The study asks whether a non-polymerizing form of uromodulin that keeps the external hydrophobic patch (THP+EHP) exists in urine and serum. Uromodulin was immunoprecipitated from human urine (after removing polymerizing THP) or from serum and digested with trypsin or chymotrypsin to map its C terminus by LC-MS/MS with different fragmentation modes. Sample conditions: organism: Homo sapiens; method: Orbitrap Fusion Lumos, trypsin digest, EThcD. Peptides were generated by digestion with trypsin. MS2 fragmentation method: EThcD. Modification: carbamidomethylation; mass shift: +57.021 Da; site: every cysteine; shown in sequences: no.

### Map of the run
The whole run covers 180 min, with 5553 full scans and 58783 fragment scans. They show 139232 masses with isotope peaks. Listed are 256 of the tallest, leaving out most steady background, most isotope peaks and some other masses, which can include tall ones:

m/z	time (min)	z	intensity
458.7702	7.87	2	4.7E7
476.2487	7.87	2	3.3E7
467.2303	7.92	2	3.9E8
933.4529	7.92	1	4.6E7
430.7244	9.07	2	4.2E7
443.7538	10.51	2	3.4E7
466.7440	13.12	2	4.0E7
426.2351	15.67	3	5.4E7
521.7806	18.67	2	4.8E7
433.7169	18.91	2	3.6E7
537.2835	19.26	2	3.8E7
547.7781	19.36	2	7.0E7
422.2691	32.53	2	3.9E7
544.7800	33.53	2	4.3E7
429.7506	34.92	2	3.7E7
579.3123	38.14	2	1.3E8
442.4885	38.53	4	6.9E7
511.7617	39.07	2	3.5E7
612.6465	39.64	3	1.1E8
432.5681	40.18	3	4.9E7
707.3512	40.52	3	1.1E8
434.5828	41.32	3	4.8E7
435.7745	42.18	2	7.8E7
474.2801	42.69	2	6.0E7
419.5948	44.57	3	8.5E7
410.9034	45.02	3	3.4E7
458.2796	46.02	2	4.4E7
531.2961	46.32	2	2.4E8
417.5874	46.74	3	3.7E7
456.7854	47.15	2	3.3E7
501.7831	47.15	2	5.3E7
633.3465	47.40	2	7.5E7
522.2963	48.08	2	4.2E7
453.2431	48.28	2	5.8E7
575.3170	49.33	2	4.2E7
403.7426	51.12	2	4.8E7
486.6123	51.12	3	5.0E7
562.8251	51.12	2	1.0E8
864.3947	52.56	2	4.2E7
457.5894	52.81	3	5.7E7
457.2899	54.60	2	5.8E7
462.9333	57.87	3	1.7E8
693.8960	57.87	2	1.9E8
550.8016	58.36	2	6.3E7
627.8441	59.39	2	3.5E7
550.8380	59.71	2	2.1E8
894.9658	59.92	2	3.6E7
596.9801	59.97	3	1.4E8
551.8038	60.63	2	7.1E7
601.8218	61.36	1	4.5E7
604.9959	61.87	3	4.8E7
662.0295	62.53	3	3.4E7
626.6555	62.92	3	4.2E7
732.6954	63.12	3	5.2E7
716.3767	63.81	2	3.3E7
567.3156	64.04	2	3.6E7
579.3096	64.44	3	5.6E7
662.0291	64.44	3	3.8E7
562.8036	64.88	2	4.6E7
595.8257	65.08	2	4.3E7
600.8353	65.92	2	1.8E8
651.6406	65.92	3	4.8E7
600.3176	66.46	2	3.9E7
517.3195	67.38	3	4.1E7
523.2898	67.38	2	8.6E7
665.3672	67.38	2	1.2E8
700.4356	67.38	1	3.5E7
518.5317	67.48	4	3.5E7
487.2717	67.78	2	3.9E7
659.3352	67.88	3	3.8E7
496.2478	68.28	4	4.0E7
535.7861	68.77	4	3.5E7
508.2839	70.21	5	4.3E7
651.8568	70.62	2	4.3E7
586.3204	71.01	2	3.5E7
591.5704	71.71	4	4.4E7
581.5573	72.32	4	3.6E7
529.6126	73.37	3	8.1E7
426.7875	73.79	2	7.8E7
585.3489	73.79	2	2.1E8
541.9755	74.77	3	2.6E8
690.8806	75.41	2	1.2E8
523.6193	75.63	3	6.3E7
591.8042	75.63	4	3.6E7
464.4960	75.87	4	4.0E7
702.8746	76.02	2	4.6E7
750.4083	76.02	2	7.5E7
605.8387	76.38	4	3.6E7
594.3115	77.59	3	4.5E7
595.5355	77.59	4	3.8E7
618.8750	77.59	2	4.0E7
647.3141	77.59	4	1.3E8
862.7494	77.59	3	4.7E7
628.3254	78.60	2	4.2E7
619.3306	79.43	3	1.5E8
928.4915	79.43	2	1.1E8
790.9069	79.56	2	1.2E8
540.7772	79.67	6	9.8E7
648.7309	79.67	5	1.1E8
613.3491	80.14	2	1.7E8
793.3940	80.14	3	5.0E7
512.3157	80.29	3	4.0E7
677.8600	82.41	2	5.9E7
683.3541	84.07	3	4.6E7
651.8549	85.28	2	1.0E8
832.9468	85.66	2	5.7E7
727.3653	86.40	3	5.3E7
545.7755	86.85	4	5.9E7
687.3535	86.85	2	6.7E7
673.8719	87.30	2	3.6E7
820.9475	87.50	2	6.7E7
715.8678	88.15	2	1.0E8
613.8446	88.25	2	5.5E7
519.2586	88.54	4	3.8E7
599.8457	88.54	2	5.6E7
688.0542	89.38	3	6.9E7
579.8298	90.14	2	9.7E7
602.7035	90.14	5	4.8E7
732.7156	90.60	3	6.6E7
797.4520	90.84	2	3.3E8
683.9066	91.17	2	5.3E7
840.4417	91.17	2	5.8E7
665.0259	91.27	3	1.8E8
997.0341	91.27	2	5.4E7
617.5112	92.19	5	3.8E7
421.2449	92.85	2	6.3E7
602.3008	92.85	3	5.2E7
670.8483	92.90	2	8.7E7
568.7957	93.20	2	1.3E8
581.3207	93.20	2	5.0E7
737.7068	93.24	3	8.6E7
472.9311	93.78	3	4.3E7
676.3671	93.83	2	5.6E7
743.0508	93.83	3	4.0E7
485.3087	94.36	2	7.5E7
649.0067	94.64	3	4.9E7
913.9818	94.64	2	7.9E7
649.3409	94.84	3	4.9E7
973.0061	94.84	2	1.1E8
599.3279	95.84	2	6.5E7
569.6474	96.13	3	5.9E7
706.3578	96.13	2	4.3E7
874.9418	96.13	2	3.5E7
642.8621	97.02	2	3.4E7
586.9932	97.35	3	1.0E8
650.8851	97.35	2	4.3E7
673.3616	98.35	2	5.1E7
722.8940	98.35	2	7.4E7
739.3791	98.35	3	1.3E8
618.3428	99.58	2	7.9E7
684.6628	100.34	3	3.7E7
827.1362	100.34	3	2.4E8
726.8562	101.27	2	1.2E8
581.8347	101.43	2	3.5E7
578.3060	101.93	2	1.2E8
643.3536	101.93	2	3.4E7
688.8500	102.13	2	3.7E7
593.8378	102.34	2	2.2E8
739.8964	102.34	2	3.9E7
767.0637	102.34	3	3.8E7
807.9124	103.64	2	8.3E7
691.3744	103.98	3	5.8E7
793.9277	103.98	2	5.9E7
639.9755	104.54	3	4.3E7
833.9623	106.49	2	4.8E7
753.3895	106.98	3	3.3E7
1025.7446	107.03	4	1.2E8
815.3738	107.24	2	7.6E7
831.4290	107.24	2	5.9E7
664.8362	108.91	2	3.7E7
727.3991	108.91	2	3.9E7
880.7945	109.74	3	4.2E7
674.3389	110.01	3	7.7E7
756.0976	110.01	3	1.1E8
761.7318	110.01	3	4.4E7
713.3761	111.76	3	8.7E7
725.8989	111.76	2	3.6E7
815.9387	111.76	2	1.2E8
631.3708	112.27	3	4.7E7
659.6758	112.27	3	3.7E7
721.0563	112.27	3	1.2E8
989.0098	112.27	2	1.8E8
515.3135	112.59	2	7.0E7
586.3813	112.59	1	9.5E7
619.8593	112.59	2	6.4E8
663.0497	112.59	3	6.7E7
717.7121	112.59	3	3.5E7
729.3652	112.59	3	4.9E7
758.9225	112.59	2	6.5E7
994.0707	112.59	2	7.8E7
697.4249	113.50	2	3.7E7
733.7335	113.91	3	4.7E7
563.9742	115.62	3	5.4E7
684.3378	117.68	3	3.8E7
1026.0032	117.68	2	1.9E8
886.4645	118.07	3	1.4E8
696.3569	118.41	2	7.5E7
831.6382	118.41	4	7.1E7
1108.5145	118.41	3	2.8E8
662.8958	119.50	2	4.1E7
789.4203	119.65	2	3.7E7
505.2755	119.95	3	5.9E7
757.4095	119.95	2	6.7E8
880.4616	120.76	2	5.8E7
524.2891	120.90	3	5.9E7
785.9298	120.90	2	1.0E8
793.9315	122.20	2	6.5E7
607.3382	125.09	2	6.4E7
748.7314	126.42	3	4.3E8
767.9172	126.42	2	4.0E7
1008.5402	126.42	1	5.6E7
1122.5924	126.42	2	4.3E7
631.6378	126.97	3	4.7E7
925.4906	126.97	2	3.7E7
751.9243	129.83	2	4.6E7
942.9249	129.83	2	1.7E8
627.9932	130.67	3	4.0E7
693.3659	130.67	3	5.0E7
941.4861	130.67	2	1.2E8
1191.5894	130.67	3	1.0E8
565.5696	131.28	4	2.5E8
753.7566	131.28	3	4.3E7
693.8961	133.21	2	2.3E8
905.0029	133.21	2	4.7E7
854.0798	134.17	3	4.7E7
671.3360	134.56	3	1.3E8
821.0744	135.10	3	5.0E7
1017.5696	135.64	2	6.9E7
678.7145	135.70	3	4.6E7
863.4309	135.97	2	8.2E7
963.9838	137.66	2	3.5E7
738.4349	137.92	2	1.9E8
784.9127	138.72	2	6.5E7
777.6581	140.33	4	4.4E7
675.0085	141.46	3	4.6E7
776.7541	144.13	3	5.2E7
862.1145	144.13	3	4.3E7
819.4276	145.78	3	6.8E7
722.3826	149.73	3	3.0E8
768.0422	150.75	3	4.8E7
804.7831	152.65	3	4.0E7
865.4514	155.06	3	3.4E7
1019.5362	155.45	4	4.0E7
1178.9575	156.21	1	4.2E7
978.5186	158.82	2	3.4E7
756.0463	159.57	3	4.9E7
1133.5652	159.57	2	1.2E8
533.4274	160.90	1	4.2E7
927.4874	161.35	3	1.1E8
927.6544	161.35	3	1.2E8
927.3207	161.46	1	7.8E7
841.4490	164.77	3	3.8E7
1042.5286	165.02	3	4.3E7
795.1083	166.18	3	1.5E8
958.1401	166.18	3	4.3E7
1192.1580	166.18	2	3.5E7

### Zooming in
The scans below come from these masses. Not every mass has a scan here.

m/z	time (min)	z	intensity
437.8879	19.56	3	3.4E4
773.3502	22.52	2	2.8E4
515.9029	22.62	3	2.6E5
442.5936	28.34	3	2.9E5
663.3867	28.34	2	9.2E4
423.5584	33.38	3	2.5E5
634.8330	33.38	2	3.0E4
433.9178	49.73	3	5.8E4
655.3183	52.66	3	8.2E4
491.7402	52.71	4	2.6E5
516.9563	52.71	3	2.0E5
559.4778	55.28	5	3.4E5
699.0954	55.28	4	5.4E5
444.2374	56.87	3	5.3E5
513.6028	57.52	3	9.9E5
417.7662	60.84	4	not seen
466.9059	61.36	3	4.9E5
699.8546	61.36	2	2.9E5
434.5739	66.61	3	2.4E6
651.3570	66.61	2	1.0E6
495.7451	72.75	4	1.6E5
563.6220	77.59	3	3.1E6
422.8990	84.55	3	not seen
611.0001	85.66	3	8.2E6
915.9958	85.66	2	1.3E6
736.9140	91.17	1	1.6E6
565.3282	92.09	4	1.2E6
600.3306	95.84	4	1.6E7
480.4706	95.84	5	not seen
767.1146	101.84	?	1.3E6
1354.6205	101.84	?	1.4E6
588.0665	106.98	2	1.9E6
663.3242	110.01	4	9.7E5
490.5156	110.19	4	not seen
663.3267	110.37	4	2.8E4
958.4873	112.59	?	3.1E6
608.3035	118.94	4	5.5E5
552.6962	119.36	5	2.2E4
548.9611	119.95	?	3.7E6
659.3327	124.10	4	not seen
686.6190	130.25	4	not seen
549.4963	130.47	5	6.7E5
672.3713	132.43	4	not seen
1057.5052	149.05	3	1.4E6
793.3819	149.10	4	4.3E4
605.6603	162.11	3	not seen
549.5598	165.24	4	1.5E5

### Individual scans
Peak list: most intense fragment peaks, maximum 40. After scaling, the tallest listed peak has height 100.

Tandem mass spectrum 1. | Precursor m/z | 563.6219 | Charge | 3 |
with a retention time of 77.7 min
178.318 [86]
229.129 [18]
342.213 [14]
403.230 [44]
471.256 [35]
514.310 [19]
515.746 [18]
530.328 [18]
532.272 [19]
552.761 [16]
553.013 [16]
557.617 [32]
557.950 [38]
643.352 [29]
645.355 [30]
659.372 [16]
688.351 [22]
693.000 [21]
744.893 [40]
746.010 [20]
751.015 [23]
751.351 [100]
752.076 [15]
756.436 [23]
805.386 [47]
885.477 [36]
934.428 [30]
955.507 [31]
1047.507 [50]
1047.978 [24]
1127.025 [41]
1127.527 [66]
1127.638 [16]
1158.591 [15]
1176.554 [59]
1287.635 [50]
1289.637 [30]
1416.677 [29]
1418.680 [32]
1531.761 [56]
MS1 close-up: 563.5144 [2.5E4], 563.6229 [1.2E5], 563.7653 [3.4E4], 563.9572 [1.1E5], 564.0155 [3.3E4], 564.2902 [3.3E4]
First choice: QKEEICELELELR
P(correct): 99%
Fragment ions: c(3) = 403.230; z(4) = 514.310; b(8)++ = 515.746; y(4) = 530.328; c(4) = 532.272; precursor-H2O+++ = 557.617; precursor-NH3+++ = 557.950; z(5) = 643.352; c(5) = 645.355; y(5) = 659.372; z(6) = 756.436; c(6) = 805.386; z(7) = 885.477; c(7) = 934.428; c(8) = 1047.507; z(9) = 1158.591; c(9) = 1176.554; z(10) = 1287.635; c(10) = 1289.637; z(11) = 1416.677; c(11) = 1418.680; c(12) = 1531.761

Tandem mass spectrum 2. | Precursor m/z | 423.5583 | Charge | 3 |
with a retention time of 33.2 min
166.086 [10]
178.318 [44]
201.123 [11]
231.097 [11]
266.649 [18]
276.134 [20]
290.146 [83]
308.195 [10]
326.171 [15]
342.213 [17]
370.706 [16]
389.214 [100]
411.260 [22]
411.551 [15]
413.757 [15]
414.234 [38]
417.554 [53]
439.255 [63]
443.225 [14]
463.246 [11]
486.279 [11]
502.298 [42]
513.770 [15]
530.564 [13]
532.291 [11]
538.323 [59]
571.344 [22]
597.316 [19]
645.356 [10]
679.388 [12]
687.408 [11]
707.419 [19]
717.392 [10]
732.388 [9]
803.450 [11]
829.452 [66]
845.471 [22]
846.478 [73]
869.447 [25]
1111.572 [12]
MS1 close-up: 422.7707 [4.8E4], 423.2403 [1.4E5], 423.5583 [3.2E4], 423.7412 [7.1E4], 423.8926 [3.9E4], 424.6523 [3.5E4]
First choice: ELTNAVSHELR
P(correct): 99%
Fragment ions: b(3)-H2O = 326.171; y(6)++ = 370.706; precursor-H2O+++ = 417.554; y(8)++ = 463.246; y(9)++ = 513.770; c(6) = 645.356; c(7) = 732.388; c(8) = 869.447; c(10) = 1111.572

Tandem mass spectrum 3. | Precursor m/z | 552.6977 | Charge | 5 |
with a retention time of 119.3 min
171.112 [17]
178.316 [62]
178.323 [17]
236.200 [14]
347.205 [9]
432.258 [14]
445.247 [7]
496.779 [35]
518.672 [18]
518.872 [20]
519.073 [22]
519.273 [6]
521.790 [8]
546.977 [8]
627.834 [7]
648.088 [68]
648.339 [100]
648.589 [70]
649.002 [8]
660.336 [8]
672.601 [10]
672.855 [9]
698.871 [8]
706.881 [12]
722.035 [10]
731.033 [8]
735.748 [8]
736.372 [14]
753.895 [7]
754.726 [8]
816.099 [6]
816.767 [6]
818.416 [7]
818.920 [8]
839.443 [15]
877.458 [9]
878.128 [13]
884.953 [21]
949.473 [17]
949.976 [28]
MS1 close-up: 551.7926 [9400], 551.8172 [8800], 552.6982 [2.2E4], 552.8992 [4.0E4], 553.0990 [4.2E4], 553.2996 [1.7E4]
First choice: GIPVDVHKEEGVSAAEVIM[Oxidation]TVLHAGGK
P(correct): 90%
Fragment ions: b(2) = 171.112; c(8)++ = 432.258; c(9)++ = 496.779; y(25)^5 = 518.672; y(25)^5 M+1 = 518.872; y(25)^5 M+2 = 519.073; y(25)^5 M+3 = 519.273; y(10)++ = 521.790; z(12)++ = 627.834; z(14)++ = 698.871; y(14)++ = 706.881; c(15)++ = 753.895; z(22)+++ = 754.726; c(16)++ = 818.416; c(16)++ M+1 = 818.920; c(24)+++ = 839.443; c(26)+++ = 877.458; z(18)++ = 884.953; z(19)++ = 949.473; z(19)++ M+1 = 949.976

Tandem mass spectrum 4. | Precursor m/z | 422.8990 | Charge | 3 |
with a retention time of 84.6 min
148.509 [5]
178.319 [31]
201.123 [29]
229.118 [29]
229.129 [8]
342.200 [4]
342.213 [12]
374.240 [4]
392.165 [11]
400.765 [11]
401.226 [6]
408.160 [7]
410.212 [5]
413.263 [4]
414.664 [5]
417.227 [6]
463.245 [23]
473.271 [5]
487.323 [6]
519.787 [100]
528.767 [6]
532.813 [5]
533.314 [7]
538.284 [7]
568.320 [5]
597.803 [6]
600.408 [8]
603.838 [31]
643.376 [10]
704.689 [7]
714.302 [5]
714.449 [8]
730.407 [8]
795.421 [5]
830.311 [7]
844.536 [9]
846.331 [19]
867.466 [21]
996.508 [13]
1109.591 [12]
First choice: DLLNAVSHELR
P(correct): 99%
Fragment ions: a(2) = 201.123; b(2) = 229.118; b(3) = 342.200; z(3) = 401.226; y(8)++ = 463.245; c(4) = 473.271; y(9)++ = 519.787; z(4) = 538.284; z(10)++ = 568.320; c(6) = 643.376; c(7) = 730.407; z(7) = 795.421; c(8) = 867.466; c(9) = 996.508; c(10) = 1109.591

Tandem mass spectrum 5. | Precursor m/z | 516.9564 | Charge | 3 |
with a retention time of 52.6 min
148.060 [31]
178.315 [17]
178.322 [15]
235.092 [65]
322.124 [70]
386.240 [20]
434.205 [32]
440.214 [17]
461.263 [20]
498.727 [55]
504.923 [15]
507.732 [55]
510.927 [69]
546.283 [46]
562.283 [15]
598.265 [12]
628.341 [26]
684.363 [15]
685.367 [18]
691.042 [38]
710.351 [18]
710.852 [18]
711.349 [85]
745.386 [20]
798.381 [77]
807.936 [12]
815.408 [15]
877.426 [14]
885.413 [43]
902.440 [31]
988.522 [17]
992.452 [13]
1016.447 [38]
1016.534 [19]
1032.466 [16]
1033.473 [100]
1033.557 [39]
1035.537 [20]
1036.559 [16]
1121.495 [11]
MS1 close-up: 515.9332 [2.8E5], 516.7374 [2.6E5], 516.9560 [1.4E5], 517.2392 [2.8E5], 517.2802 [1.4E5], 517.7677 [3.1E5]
First choice: KFIAFSVQPQQQK
P(correct): 60%
Fragment ions: b(8)++ = 461.263; y(5) = 628.341
Looks chimeric with: HTMDLLSSE, 2+, precursor 516.74. Ions: y(1) = 148.060; y(2) = 235.092; y(3) = 322.124; b(5) = 598.265; b(6) = 711.349; b(7) = 798.381; b(8) = 885.413

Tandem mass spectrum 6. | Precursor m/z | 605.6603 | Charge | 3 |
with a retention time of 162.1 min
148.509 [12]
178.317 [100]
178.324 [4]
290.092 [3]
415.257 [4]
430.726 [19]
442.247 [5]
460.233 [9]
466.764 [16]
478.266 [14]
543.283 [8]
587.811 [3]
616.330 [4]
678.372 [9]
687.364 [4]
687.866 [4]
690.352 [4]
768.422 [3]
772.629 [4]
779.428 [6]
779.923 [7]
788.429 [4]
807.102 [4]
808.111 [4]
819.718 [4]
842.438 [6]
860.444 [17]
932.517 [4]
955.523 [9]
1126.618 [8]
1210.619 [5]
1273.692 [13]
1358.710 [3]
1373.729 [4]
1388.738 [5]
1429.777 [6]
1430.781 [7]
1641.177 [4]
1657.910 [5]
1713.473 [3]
First choice: AWLASIEALPGFVGMPR
P(correct): 99%
Fragment ions: y(8)++ = 430.726; b(4) = 442.247; y(4) = 460.233; z(5) = 543.283; y(13)++ = 687.364; y(13)++ M+1 = 687.866; z(6) = 690.352; y(15)++ = 779.428; y(15)++ M+1 = 779.923; c(7) = 788.429; b(8) = 842.438; y(8) = 860.444; b(9) = 955.523; c(11) = 1126.618; c(12) = 1273.692; z(13)+H = 1358.710; y(13) = 1373.729; c(14) = 1429.777; c(14) M+1 = 1430.781

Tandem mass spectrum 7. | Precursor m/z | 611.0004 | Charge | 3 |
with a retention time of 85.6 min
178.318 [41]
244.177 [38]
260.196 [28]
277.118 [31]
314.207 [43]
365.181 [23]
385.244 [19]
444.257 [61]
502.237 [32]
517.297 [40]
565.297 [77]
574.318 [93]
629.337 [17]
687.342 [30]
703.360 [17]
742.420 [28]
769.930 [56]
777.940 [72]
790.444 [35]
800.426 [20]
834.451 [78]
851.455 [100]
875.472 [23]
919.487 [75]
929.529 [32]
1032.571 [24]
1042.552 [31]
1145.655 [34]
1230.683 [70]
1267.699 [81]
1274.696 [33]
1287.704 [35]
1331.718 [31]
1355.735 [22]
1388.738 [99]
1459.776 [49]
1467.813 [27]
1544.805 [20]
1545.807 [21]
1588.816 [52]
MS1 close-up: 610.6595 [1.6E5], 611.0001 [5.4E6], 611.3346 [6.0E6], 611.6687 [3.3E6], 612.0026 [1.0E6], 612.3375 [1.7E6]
First choice: FEALSKPELLEGGAELK
P(correct): 99%
Fragment ions: z(2) = 244.177; y(2) = 260.196; b(2) = 277.118; c(3) = 365.181; z(4) = 444.257; y(5) = 517.297; c(5) = 565.297; y(6) = 574.318; b(11)++ = 629.337; z(7) = 687.342; y(7) = 703.360; y(14)++ = 742.420; z(15)++ = 769.930; y(15)++ = 777.940; c(7) = 790.444; z(8) = 800.426; z(16)++ = 834.451; c(16)++ = 851.455; c(8) = 919.487; y(9) = 929.529; c(9) = 1032.571; z(10) = 1042.552; c(10) = 1145.655; z(12) = 1267.699; c(11) = 1274.696; c(12) = 1331.718; z(13)+H = 1355.735; c(13) = 1388.738; c(14) = 1459.776; z(14) = 1467.813; c(15) = 1588.816

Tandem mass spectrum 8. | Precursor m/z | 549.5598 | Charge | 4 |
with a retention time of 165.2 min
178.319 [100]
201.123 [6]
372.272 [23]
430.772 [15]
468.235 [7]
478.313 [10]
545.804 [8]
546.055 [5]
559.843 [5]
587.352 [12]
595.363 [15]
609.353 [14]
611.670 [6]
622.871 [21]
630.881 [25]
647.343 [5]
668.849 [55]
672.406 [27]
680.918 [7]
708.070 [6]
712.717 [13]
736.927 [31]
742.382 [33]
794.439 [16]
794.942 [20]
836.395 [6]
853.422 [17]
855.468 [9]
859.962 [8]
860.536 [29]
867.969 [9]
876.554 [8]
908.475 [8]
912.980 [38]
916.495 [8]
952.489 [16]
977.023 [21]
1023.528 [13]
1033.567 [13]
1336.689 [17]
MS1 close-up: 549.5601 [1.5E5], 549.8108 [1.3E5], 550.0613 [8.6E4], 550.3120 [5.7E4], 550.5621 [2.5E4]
First choice: LLHPMDEVAAIEFLIDKLK
P(correct): 99%
Fragment ions: z(3) = 372.272; z(7)++ = 430.772; b(8)++ = 468.235; c(4) = 478.313; y(9)++ = 559.843; z(10)++ = 587.352; y(10)++ = 595.363; c(5) = 609.353; z(11)++ = 622.871; y(11)++ = 630.881; c(12)++ = 668.849; z(12)++ = 672.406; z(13)++ = 736.927; c(13)++ = 742.382; z(14)++ = 794.439; z(14)++ M+1 = 794.942; b(7) = 836.395; c(7) = 853.422; c(15)++ = 855.468; z(15)++ = 859.962; z(7) = 860.536; y(15)++ = 867.969; y(7) = 876.554; c(16)++ = 912.980; y(16)++ = 916.495; c(8) = 952.489; c(17)++ = 977.023; c(9) = 1023.528; c(18)++ = 1033.567; c(12) = 1336.689

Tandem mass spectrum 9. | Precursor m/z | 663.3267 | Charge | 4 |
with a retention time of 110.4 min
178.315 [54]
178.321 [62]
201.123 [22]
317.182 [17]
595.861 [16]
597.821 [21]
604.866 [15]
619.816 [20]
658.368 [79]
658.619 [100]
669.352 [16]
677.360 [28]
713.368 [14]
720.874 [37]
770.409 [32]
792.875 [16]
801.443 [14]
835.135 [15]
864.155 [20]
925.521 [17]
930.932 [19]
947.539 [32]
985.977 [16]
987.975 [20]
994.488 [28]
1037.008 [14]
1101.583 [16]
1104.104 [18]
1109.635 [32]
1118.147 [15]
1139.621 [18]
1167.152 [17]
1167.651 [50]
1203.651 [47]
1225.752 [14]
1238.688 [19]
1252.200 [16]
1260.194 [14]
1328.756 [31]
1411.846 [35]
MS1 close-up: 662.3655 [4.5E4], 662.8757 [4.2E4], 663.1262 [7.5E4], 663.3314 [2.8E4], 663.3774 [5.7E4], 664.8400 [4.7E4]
First choice: VTVEDCLEHVDNRFELVM[Oxidation]LSTK
P(correct): 60%
Fragment ions: b(2) = 201.123; y(3)-H2O = 317.182; z(11)++ = 669.352; y(11)++ = 677.360; c(13)++ = 792.875; c(15)++ = 930.932; c(17)++ = 1037.008

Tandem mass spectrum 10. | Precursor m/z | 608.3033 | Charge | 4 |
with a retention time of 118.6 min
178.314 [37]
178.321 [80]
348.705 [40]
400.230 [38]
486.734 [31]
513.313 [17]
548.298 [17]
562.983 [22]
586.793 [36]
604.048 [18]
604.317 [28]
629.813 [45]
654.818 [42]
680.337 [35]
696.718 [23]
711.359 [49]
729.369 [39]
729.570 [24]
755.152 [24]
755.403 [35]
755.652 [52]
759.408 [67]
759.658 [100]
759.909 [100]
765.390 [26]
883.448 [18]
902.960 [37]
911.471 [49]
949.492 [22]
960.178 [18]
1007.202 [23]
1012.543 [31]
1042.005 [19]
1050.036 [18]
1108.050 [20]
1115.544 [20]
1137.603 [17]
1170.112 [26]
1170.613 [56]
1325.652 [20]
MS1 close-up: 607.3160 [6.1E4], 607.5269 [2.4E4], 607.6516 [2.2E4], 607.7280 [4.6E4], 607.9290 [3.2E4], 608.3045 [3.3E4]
First choice: AEDKQESIAVTGWVPHWMFAK
P(correct): 90%
Fragment ions: b(9)++ = 486.734; b(11)++ = 586.793; precursor-NH3++++ = 604.048; y(10)++ = 629.813; y(11)++ = 680.337; y(13)++ = 765.390; c(16)++ = 883.448; c(18)++ = 1042.005; z(18)++ = 1050.036

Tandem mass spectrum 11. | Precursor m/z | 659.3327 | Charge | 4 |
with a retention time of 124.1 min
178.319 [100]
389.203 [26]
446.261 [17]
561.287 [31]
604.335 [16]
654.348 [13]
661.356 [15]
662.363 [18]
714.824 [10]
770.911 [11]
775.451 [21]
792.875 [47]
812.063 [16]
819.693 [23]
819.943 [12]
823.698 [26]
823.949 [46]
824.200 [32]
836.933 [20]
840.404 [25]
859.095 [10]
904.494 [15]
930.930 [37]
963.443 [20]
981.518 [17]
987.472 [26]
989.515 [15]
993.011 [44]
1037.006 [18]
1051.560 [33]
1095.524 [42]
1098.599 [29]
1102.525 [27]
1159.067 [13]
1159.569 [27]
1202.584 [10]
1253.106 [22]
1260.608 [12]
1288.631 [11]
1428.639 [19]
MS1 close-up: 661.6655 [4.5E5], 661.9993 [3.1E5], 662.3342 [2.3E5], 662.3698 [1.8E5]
First choice: VTVEDCLEHVDNRFELVMLSTK
P(correct): 90%
Fragment ions: c(4) = 446.261; c(5) = 561.287; z(10)++ = 604.335; z(11)++ = 661.356; z(6) = 662.363; c(12)++ = 714.824; z(7) = 775.451; c(13)++ = 792.875; y(20)+++ = 812.063; z(14)++ = 836.933; z(21)+++ = 840.404; z(8) = 904.494; c(15)++ = 930.930; c(8) = 963.443; c(16)++ = 987.472; c(17)++ = 1037.006; z(9) = 1051.560; z(18)++ = 1095.524; c(18)++ = 1102.525; c(19)++ = 1159.067; c(19)++ M+1 = 1159.569; c(20)++ = 1202.584; c(21)++ = 1253.106; c(12) = 1428.639

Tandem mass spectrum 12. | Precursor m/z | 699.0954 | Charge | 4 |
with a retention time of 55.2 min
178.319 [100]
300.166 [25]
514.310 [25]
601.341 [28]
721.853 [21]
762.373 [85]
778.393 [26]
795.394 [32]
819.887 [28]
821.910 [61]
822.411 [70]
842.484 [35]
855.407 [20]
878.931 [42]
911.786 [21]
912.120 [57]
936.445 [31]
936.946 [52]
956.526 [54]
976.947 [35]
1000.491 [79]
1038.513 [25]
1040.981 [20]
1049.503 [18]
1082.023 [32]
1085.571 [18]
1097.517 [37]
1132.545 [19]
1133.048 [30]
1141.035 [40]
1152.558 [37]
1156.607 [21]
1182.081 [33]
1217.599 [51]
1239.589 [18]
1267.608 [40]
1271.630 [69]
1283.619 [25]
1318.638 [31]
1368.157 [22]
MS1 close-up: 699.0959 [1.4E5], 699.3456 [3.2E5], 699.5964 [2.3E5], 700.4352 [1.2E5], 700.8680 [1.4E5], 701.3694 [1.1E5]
First choice: DKRPSIQNEADNGLSNDKYTVAMAR
P(correct): 99%
Fragment ions: c(4) = 514.310; c(5) = 601.341; c(13)++ = 721.853; z(14)++ = 762.373; c(14)++ = 778.393; z(7) = 795.394; z(15)++ = 819.887; c(15)++ = 821.910; c(15)++ M+1 = 822.411; c(7) = 842.484; z(16)++ = 855.407; c(16)++ = 878.931; c(17)++ = 936.445; c(17)++ M+1 = 936.946; c(8) = 956.526; z(18)++ = 976.947; c(18)++ = 1000.491; z(9) = 1038.513; z(19)++ = 1040.981; c(19)++ = 1082.023; c(9) = 1085.571; z(20)++ = 1097.517; c(20)++ = 1132.545; c(20)++ M+1 = 1133.048; z(21)++ = 1141.035; z(10) = 1152.558; c(10) = 1156.607; c(21)++ = 1182.081; c(22)++ = 1217.599; z(11) = 1239.589; z(23)++ = 1267.608; c(11) = 1271.630; c(24)++ = 1318.638

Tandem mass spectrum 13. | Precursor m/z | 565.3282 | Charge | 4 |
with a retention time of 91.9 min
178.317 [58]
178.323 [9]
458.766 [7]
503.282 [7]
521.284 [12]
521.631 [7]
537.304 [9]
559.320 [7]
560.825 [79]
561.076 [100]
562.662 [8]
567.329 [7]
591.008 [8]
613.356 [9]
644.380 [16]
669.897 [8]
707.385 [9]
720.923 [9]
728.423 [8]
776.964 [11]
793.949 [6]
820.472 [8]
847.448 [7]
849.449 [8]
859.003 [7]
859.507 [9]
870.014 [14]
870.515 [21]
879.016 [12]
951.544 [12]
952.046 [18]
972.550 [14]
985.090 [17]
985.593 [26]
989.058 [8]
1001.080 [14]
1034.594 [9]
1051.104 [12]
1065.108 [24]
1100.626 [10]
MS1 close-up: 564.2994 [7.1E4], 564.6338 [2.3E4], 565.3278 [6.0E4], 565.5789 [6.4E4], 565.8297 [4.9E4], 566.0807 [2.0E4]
First choice: no confident match

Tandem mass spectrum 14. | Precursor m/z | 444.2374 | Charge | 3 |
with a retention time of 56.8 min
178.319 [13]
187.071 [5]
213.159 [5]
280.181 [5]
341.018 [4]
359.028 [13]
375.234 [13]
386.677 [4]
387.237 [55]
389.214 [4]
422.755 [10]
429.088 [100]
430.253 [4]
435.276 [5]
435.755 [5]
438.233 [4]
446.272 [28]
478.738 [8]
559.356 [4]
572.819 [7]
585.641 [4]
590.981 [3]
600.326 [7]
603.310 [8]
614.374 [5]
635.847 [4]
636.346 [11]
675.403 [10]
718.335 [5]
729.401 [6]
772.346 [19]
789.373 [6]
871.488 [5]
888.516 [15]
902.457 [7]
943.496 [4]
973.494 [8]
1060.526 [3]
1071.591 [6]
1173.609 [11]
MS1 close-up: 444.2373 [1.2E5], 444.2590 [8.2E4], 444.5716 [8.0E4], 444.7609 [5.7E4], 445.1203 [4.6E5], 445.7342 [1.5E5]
First choice: DAGKVDDALASIR
P(correct): 99%
Fragment ions: b(2) = 187.071; y(5)++ = 280.181; y(3) = 375.234; b(8)++ = 386.677; c(4) = 389.214; z(4) = 430.253; precursor-H2O+++ = 438.233; y(4) = 446.272; b(10)++ = 478.738; y(5) = 559.356; y(11)++ = 572.819; z(12)++ = 600.326; c(6) = 603.310; z(6) = 614.374; c(7) = 718.335; z(7) = 729.401; b(8) = 772.346; c(8) = 789.373; c(9) = 902.457; z(9) = 943.496; c(10) = 973.494; c(11) = 1060.526; z(10) = 1071.591; c(12) = 1173.609

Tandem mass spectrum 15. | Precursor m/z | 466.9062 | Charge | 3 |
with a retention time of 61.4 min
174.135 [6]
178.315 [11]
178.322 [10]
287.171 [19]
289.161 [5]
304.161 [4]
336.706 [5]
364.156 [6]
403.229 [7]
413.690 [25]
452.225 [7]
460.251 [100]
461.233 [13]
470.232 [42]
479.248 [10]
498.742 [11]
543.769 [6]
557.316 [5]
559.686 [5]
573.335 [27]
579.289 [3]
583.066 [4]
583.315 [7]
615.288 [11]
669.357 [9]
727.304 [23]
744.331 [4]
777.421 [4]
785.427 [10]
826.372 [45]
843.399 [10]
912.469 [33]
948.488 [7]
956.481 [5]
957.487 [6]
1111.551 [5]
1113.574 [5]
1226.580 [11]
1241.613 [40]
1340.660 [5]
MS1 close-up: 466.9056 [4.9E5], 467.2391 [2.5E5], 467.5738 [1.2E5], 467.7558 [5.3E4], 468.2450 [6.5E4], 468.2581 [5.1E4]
First choice: RDYYEVLGVER
P(correct): 99%
Fragment ions: c(1) = 174.135; y(5)++ = 287.171; c(2) = 289.161; y(2) = 304.161; y(6)++ = 336.706; b(5)++ = 364.156; y(3) = 403.229; b(6)++ = 413.690; c(3) = 452.225; y(4) = 460.251; precursor-NH3+++ = 461.233; b(7)++ = 470.232; b(8)++ = 498.742; z(5) = 557.316; y(5) = 573.335; c(4) = 615.288; b(5) = 727.304; c(5) = 744.331; z(7) = 785.427; b(6) = 826.372; c(6) = 843.399; z(8) = 948.488; c(7) = 956.481; c(7) M+1 = 957.487; z(9) = 1111.551; z(10) = 1226.580; c(10) = 1241.613

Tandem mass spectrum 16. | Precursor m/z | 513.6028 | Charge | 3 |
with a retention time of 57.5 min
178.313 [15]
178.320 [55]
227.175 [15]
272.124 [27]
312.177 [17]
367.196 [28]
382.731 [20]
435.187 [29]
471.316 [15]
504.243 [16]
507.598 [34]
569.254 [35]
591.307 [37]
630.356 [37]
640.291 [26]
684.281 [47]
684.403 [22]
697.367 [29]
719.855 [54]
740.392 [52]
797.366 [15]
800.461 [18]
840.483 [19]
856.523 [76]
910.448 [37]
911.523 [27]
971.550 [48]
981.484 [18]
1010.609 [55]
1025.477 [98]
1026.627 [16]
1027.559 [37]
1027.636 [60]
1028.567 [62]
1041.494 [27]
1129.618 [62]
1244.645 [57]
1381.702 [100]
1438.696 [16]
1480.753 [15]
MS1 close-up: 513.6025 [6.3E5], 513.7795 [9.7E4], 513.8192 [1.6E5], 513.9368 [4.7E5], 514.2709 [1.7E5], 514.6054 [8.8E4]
First choice: EVIRDILDGTDHR
P(correct): 99%
Fragment ions: internal-IL = 227.175; y(2) = 312.177; precursor-H2O+++ = 507.598; z(5) = 569.254; c(5) = 630.356; z(6) = 684.281; z(12)++ = 697.367; z(7) = 797.366; c(7) = 856.523; z(8) = 910.448; c(8) = 971.550; z(9) = 1025.477; c(9)-H = 1027.559; c(9) = 1028.567; y(9) = 1041.494; c(10) = 1129.618; c(11) = 1244.645; c(12) = 1381.702

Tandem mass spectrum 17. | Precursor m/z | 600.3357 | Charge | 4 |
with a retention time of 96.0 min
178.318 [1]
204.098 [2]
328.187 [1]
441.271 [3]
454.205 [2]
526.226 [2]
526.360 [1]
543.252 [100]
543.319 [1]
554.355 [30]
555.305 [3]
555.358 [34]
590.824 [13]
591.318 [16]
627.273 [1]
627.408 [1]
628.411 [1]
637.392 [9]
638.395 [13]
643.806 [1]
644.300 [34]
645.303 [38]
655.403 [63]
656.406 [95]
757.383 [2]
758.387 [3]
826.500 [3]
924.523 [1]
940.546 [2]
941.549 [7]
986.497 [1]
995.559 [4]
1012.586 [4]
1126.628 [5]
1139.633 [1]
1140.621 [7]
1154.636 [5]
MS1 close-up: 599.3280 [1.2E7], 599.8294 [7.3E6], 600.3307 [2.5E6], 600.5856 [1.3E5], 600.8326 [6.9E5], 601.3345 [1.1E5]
First choice: LAGHFDKITNVQVIMEVDKLK
P(correct): 60%
Fragment ions: b(20)++ = 1126.628

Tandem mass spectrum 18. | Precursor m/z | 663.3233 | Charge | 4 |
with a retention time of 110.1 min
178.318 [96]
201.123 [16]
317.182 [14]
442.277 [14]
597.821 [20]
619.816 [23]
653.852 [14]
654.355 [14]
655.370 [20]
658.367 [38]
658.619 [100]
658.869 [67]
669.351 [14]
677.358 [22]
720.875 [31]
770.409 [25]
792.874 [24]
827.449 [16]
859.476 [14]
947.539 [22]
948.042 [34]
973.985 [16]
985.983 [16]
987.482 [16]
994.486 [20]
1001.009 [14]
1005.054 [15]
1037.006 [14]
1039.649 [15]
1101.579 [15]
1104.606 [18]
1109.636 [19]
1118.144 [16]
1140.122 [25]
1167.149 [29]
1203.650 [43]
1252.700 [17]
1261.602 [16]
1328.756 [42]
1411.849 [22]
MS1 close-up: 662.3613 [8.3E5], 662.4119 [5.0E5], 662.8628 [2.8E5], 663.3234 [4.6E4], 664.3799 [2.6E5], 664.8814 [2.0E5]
Relative to scan 11, this peptide measures about 15.96 Da heavier. Shared peaks include that scan's c(13)++, c(16)++ and c(17)++. Moved by the same mass, divided by the ion's charge: scan 11's z(11)++ to 669.351.
First choice: VTVEDCLEHVDNRFELVM[Oxidation]LSTK
P(correct): 90%
Fragment ions: b(2) = 201.123; y(3)-H2O = 317.182; z(11)++ = 669.351; y(11)++ = 677.358; c(13)++ = 792.874; y(16)++ = 973.985; c(16)++ = 987.482; c(17)++ = 1037.006

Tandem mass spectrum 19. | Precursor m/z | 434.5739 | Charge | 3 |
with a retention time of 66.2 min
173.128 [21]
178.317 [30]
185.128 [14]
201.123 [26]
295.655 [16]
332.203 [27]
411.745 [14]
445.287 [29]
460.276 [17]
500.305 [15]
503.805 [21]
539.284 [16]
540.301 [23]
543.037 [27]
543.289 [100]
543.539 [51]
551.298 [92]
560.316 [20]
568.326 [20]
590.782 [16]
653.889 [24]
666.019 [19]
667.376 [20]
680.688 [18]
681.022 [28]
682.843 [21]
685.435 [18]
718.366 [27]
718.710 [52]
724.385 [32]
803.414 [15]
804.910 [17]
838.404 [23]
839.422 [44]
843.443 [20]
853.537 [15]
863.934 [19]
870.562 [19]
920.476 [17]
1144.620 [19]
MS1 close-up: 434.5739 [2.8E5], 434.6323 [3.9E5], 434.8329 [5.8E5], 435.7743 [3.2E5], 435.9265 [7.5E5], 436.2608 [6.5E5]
First choice: SIIEDIDKVGGR
P(correct): 90%
Fragment ions: a(2) = 173.128; b(2) = 201.123; c(4) = 460.276; z(5) = 500.305; z(10)++ = 543.289; y(10)++ = 551.298; c(7) = 803.414; z(8) = 843.443; c(11) = 1144.620

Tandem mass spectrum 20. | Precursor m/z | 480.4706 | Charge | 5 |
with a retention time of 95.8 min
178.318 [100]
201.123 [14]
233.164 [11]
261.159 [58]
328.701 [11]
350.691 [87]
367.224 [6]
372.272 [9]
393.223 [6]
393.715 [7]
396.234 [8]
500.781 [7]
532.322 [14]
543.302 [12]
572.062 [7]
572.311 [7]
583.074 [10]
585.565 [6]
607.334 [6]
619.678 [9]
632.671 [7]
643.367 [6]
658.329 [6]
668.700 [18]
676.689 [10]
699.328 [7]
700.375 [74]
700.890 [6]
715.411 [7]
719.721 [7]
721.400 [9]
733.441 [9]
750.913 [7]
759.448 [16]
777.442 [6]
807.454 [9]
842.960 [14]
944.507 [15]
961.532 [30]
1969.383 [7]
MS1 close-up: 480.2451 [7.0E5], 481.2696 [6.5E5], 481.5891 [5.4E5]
First choice: LAGHFDKITNVQVIMEVDKLK
P(correct): 98%
Fragment ions: z(3) = 372.272; c(7)++ = 393.715; c(4) = 396.234; c(9)++ = 500.781; c(5) = 543.302; c(11)++ = 607.334; z(16)+++ = 619.678; b(17)+++ = 632.671; z(11)++ = 643.367; c(6) = 658.329; z(17)+++ = 668.700; c(18)+++ = 676.689; z(6) = 715.411; y(18)+++ = 719.721; z(13)++ = 750.913; c(14)++ = 777.442; z(14)++ = 807.454; c(15)++ = 842.960

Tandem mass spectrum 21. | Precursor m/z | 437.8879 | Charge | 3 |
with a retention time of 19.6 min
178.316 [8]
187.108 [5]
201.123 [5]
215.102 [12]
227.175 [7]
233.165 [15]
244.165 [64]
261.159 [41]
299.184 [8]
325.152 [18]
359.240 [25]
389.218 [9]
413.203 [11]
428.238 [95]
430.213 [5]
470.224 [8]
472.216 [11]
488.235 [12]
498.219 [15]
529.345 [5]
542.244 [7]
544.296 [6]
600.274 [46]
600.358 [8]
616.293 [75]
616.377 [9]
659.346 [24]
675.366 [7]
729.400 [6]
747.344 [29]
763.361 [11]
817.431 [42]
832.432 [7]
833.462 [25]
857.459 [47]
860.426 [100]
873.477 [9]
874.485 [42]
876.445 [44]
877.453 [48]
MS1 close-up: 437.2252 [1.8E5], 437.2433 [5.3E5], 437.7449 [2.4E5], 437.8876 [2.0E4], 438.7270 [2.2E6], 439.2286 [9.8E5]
First choice: no confident match

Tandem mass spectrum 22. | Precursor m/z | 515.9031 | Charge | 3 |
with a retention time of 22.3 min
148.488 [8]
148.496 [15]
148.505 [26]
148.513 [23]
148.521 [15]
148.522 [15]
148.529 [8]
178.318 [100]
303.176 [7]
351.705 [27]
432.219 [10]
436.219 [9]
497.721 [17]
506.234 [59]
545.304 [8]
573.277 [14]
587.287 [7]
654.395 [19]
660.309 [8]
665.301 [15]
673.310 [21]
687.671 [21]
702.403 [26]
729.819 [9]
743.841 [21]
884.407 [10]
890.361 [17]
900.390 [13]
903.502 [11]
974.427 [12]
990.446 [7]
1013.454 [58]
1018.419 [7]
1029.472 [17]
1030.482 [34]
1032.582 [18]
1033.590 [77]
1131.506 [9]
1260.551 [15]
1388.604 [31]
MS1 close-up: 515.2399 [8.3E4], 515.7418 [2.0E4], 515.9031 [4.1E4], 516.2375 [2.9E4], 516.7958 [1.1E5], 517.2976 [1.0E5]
First choice: AEAFHSDDQIEQR
P(correct): 99%
Fragment ions: y(2) = 303.176; y(3) = 432.219; c(4) = 436.219; y(4) = 545.304; c(5) = 573.277; c(6) = 660.309; z(11)++ = 665.301; y(11)++ = 673.310; z(12)++ = 729.819; c(8) = 890.361; z(8) = 974.427; y(8) = 990.446; c(9) = 1018.419; c(10) = 1131.506; c(11) = 1260.551; c(12) = 1388.604

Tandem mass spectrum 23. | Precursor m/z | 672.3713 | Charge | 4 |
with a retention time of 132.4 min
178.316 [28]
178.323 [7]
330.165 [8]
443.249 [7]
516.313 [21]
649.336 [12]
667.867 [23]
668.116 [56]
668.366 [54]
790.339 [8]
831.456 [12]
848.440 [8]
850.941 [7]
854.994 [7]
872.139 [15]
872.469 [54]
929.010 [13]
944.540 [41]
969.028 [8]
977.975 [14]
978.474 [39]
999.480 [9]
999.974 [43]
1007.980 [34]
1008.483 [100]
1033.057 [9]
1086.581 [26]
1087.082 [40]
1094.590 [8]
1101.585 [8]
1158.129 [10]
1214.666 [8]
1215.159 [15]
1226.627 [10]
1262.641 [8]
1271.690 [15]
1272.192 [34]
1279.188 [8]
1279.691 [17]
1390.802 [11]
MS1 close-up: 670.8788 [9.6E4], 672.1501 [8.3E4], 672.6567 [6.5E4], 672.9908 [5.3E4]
First choice: QLGISSVELLPVHAFVNDQHLLEK
P(correct): 99%
Fragment ions: c(5) = 516.313; z(11)++ = 649.336; precursor-H2O++++ = 667.867; precursor-NH3++++ = 668.116; b(7)-NH3 = 668.366; c(8) = 831.456; z(15)++ = 872.469; z(16)++ = 929.010; c(9) = 944.540; c(18)++ = 969.028; c(19)++ = 1033.057; z(19)++ = 1086.581; z(19)++ M+1 = 1087.082; y(19)++ = 1094.590; c(20)++ = 1101.585; c(21)++ = 1158.129; c(22)++ = 1214.666; z(22)++ = 1215.159; z(10) = 1226.627; z(23)++ = 1271.690; z(23)++ M+1 = 1272.192; c(23)++ = 1279.188; y(23)++ = 1279.691; c(13) = 1390.802

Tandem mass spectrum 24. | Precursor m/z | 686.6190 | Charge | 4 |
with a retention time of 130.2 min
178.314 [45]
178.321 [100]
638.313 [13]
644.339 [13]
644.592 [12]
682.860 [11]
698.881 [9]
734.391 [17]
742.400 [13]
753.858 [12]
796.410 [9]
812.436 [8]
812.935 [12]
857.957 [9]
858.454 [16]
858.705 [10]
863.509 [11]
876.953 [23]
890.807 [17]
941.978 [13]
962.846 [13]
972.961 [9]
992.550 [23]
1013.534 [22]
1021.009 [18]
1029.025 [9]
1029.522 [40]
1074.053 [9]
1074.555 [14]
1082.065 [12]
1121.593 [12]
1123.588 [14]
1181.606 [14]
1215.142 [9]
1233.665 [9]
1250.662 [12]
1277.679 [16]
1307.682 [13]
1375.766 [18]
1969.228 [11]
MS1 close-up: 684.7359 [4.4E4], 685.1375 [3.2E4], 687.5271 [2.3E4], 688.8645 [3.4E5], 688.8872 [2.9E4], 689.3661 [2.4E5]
First choice: GIPVDVHKEEGVSAAEVIMTVLHAGGK
P(correct): 99%
Fragment ions: c(13)++ = 682.860; y(14)++ = 698.881; z(15)++ = 734.391; y(15)++ = 742.400; z(17)++ = 812.436; z(17)++ M+1 = 812.935; y(25)+++ = 858.454; c(8) = 863.509; z(18)++ = 876.953; z(26)+++ = 890.807; c(9) = 992.550; y(20)++ = 1013.534; z(21)++ = 1074.053; z(21)++ M+1 = 1074.555; y(21)++ = 1082.065; c(10) = 1121.593; z(22)++ = 1123.588; c(23)++ = 1215.142; c(24)++ = 1250.662; c(12) = 1277.679; c(26)++ = 1307.682

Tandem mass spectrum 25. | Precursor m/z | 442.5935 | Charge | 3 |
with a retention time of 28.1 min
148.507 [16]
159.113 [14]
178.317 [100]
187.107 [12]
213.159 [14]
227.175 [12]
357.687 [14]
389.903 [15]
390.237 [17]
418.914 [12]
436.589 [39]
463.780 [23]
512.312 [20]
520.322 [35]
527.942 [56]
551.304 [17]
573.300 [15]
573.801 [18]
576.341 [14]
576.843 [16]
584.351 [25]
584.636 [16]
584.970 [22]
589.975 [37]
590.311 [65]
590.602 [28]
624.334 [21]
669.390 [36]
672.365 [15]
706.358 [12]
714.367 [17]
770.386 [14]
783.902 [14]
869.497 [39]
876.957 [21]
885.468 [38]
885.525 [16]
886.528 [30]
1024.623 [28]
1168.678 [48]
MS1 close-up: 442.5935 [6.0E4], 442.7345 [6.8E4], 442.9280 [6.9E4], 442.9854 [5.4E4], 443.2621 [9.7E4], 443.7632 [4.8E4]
First choice: ASQLLQRPISGR
P(correct): 99%
Fragment ions: y(10)+++ = 389.903; y(10)+++ M+1 = 390.237; y(11)+++ = 418.914; precursor-H2O+++ = 436.589; y(8)++ = 463.780; z(9)++ = 512.312; y(9)++ = 520.322; y(10)++ = 584.351; b(6)-NH3 = 624.334; z(6) = 669.390; c(9) = 1024.623; c(11) = 1168.678

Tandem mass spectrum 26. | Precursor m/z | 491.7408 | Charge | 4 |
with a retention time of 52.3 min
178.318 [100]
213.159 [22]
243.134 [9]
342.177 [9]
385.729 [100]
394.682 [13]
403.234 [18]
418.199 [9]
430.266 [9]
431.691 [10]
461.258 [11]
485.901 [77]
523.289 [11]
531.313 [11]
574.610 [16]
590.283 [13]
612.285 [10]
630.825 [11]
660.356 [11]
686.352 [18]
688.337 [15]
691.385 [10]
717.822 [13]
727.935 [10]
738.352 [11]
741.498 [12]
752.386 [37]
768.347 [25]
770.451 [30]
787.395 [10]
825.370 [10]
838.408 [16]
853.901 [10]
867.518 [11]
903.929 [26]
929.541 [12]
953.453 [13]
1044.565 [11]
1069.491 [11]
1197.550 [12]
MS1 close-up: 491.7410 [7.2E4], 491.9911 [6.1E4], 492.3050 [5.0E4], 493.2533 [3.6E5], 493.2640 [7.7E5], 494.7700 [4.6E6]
First choice: LEGITELRDESDKDGMR
P(correct): 99%
Fragment ions: b(2) = 243.134; c(4) = 430.266; c(5) = 531.313; y(15)+++ = 574.610; z(5) = 590.283; z(16)+++ = 612.285; c(11)++ = 630.825; c(6) = 660.356; c(12)++ = 688.337; z(12)++ = 717.822; c(13)++ = 752.386; z(13)++ = 768.347; c(15)++ = 838.408; c(16)++ = 903.929; c(8) = 929.541; c(9) = 1044.565

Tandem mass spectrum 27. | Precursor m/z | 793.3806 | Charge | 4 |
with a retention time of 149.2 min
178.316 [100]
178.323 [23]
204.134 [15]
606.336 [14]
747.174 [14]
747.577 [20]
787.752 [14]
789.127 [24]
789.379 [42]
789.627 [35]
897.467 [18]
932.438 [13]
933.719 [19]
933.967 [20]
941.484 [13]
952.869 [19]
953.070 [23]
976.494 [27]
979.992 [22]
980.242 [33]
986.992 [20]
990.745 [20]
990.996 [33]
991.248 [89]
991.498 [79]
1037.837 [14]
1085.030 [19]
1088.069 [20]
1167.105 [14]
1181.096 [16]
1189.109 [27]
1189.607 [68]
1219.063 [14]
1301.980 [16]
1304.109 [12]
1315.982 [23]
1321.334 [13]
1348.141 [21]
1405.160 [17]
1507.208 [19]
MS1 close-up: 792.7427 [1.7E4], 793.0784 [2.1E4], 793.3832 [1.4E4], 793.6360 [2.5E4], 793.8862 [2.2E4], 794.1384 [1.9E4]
First choice: TAFDLGINHFDLANNYGPPYGSAEINFGR
P(correct): 90%
Fragment ions: y(5) = 606.336; precursor-NH3++++ = 789.127; y(7)-NH3 = 789.379; b(17)++ = 932.438; z(22)++ = 1219.063; z(24)++ = 1304.109; c(25)++ = 1348.141; c(26)++ = 1405.160; c(28)++ = 1507.208

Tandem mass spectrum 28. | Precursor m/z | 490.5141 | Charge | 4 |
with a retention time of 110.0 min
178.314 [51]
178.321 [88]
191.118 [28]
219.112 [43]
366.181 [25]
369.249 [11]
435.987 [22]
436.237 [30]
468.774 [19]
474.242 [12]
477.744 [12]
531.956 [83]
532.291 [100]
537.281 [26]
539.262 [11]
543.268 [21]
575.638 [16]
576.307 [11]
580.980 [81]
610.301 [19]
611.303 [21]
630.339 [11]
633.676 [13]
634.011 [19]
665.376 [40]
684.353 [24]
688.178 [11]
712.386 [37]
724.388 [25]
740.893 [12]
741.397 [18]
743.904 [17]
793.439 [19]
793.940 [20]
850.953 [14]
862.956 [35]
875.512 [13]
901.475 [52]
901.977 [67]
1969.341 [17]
First choice: AFFPGKLPFPVMHVDTR
P(correct): 99%
Fragment ions: a(2) = 191.118; b(2) = 219.112; b(3) = 366.181; y(15)++++ = 435.987; y(15)++++ M+1 = 436.237; z(4) = 474.242; y(8)++ = 477.744; y(14)+++ = 531.956; y(14)+++ M+1 = 532.291; c(5) = 537.281; z(9)++ = 543.268; z(15)+++ = 575.638; y(15)+++ = 580.980; z(5) = 611.303; b(6)-H2O = 630.339; c(6) = 665.376; z(12)++ = 712.386; z(13)++ = 740.893; z(13)++ M+1 = 741.397; c(13)++ = 743.904; c(14)++ = 793.439; c(14)++ M+1 = 793.940; c(15)++ = 850.953; z(15)++ = 862.956; c(8) = 875.512; c(16)++ = 901.475; c(16)++ M+1 = 901.977

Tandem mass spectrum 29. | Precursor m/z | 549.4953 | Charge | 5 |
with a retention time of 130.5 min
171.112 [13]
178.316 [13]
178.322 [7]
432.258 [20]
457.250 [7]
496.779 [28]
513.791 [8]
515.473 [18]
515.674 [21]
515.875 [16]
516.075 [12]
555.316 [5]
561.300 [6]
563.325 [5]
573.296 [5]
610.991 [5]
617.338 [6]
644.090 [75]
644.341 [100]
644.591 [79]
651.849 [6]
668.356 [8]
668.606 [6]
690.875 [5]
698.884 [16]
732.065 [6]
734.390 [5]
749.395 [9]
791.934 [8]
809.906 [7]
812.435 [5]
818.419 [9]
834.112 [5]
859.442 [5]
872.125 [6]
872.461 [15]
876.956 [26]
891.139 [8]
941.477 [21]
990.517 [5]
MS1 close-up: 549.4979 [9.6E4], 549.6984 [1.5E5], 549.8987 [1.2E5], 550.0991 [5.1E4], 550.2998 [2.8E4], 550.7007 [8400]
Same neutral mass as scan 24, at another charge and at about the same time. The peaks in common include scan 24's y(14)++, z(15)++, z(17)++ and z(18)++.
First choice: GIPVDVHKEEGVSAAEVIMTVLHAGGK
P(correct): 99%
Fragment ions: b(2) = 171.112; c(8)++ = 432.258; y(9)++ = 457.250; c(9)++ = 496.779; y(10)++ = 513.791; y(25)^5 = 515.473; y(25)^5 M+1 = 515.674; y(25)^5 M+2 = 515.875; y(25)^5 M+3 = 516.075; z(11)++ = 555.316; c(10)++ = 561.300; y(11)++ = 563.325; b(17)+++ = 573.296; b(18)+++ = 610.991; z(14)++ = 690.875; y(14)++ = 698.884; z(15)++ = 734.390; z(22)+++ = 749.395; y(16)++ = 791.934; b(16)++ = 809.906; z(17)++ = 812.435; c(16)++ = 818.419; c(24)+++ = 834.112; b(17)++ = 859.442; c(26)+++ = 872.125; c(26)+++ M+1 = 872.461; z(18)++ = 876.956; z(19)++ = 941.477

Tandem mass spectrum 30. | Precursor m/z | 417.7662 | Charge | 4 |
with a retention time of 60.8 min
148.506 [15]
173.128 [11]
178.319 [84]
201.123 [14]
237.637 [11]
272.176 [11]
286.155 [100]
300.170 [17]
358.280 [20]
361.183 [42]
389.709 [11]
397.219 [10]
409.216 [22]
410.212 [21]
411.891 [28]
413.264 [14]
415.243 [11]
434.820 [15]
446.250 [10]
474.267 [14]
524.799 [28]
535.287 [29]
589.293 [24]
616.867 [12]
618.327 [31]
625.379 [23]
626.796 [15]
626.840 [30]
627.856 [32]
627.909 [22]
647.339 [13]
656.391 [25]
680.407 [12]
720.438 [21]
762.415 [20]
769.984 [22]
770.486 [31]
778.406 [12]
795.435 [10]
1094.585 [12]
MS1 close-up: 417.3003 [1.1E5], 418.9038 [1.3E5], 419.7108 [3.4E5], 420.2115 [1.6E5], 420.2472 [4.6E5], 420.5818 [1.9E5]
First choice: VIKLVVAKGLTDAVNK
P(correct): 90%
Fragment ions: c(3) = 358.280; b(12)+++ = 413.264; z(4) = 415.243; c(8)++ = 434.820; c(12)++ = 627.909; y(6) = 647.339; z(13)++ = 656.391; z(14)++ = 720.438; c(15)++ = 769.984; c(15)++ M+1 = 770.486
Looks chimeric with: ELHALVDLGER, 3+, precursor 417.90. Ions: y(3) = 361.183; y(4) = 474.267; y(5) = 589.293; b(7) = 778.406

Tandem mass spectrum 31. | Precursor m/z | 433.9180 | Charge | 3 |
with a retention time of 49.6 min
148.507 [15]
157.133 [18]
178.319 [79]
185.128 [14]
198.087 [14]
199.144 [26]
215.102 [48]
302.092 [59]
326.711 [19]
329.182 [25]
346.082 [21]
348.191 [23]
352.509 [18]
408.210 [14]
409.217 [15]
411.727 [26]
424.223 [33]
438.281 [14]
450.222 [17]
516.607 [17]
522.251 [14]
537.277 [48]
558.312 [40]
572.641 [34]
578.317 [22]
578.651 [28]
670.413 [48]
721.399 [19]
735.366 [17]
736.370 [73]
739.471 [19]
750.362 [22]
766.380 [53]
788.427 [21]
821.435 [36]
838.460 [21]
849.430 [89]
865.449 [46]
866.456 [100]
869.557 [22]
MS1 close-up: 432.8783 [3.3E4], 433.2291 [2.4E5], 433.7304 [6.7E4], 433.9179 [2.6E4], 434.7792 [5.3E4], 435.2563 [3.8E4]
First choice: not identified

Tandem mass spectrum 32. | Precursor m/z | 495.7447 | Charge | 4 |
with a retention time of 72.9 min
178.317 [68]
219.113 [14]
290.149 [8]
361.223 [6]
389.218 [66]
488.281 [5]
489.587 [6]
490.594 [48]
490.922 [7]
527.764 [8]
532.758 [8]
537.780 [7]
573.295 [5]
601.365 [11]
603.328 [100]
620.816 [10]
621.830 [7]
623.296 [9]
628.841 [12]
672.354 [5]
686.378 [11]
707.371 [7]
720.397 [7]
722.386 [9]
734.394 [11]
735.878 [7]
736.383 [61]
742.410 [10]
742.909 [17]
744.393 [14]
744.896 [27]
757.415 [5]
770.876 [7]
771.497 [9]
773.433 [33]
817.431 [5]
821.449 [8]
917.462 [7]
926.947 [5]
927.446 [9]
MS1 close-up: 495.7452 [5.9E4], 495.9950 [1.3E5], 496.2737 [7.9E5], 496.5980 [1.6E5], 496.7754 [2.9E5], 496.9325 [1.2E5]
First choice: IPNFQYHHQPFNYFK
P(correct): 60%
Fragment ions: c(8)++ = 527.764; z(8)++ = 532.758; b(10)-NH3++ = 623.296; c(12)++ = 770.876; c(7) = 917.462; z(7) = 927.446
Looks chimeric with: FAAVPMLSR, 2+, precursor 496.27. Ions: b(2) = 219.113; b(3) = 290.149; b(4) = 389.218; y(5) = 603.328; y(7) = 773.433; b(8) = 817.431

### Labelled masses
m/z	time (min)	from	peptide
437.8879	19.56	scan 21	not assigned
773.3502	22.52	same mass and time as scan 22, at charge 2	AEAFHSDDQIEQR
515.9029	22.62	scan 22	AEAFHSDDQIEQR
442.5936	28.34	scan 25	ASQLLQRPISGR
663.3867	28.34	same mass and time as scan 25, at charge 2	ASQLLQRPISGR
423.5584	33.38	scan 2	ELTNAVSHELR
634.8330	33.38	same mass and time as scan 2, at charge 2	ELTNAVSHELR
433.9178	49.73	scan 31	not assigned
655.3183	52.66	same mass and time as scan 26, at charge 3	LEGITELRDESDKDGMR
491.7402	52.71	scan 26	LEGITELRDESDKDGMR
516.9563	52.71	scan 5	KFIAFSVQPQQQK (uncertain)
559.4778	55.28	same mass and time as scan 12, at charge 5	DKRPSIQNEADNGLSNDKYTVAMAR
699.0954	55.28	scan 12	DKRPSIQNEADNGLSNDKYTVAMAR
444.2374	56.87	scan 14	DAGKVDDALASIR
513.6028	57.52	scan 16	EVIRDILDGTDHR
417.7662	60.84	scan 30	VIKLVVAKGLTDAVNK
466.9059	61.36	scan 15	RDYYEVLGVER
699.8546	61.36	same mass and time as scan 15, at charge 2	RDYYEVLGVER
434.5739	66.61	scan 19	SIIEDIDKVGGR
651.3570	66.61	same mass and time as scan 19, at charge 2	SIIEDIDKVGGR
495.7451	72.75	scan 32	IPNFQYHHQPFNYFK (uncertain)
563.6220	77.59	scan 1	QKEEICELELELR
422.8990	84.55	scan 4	DLLNAVSHELR
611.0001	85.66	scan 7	FEALSKPELLEGGAELK
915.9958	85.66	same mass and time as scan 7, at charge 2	FEALSKPELLEGGAELK
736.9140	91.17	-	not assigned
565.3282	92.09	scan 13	not assigned
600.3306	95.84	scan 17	LAGHFDKITNVQVIMEVDKLK (uncertain)
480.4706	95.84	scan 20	LAGHFDKITNVQVIMEVDKLK
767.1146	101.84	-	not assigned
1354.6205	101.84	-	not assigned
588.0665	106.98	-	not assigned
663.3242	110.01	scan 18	VTVEDCLEHVDNRFELVM[Oxidation]LSTK
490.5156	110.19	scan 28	AFFPGKLPFPVMHVDTR
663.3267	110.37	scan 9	VTVEDCLEHVDNRFELVM[Oxidation]LSTK (uncertain)
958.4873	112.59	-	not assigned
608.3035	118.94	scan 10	AEDKQESIAVTGWVPHWMFAK
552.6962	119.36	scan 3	GIPVDVHKEEGVSAAEVIM[Oxidation]TVLHAGGK
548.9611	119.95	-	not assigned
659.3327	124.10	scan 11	VTVEDCLEHVDNRFELVMLSTK
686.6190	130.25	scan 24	GIPVDVHKEEGVSAAEVIMTVLHAGGK
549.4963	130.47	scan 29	GIPVDVHKEEGVSAAEVIMTVLHAGGK
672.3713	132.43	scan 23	QLGISSVELLPVHAFVNDQHLLEK
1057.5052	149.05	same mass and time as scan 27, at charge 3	TAFDLGINHFDLANNYGPPYGSAEINFGR
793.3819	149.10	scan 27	TAFDLGINHFDLANNYGPPYGSAEINFGR
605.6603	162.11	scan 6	AWLASIEALPGFVGMPR
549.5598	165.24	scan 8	LLHPMDEVAAIEFLIDKLK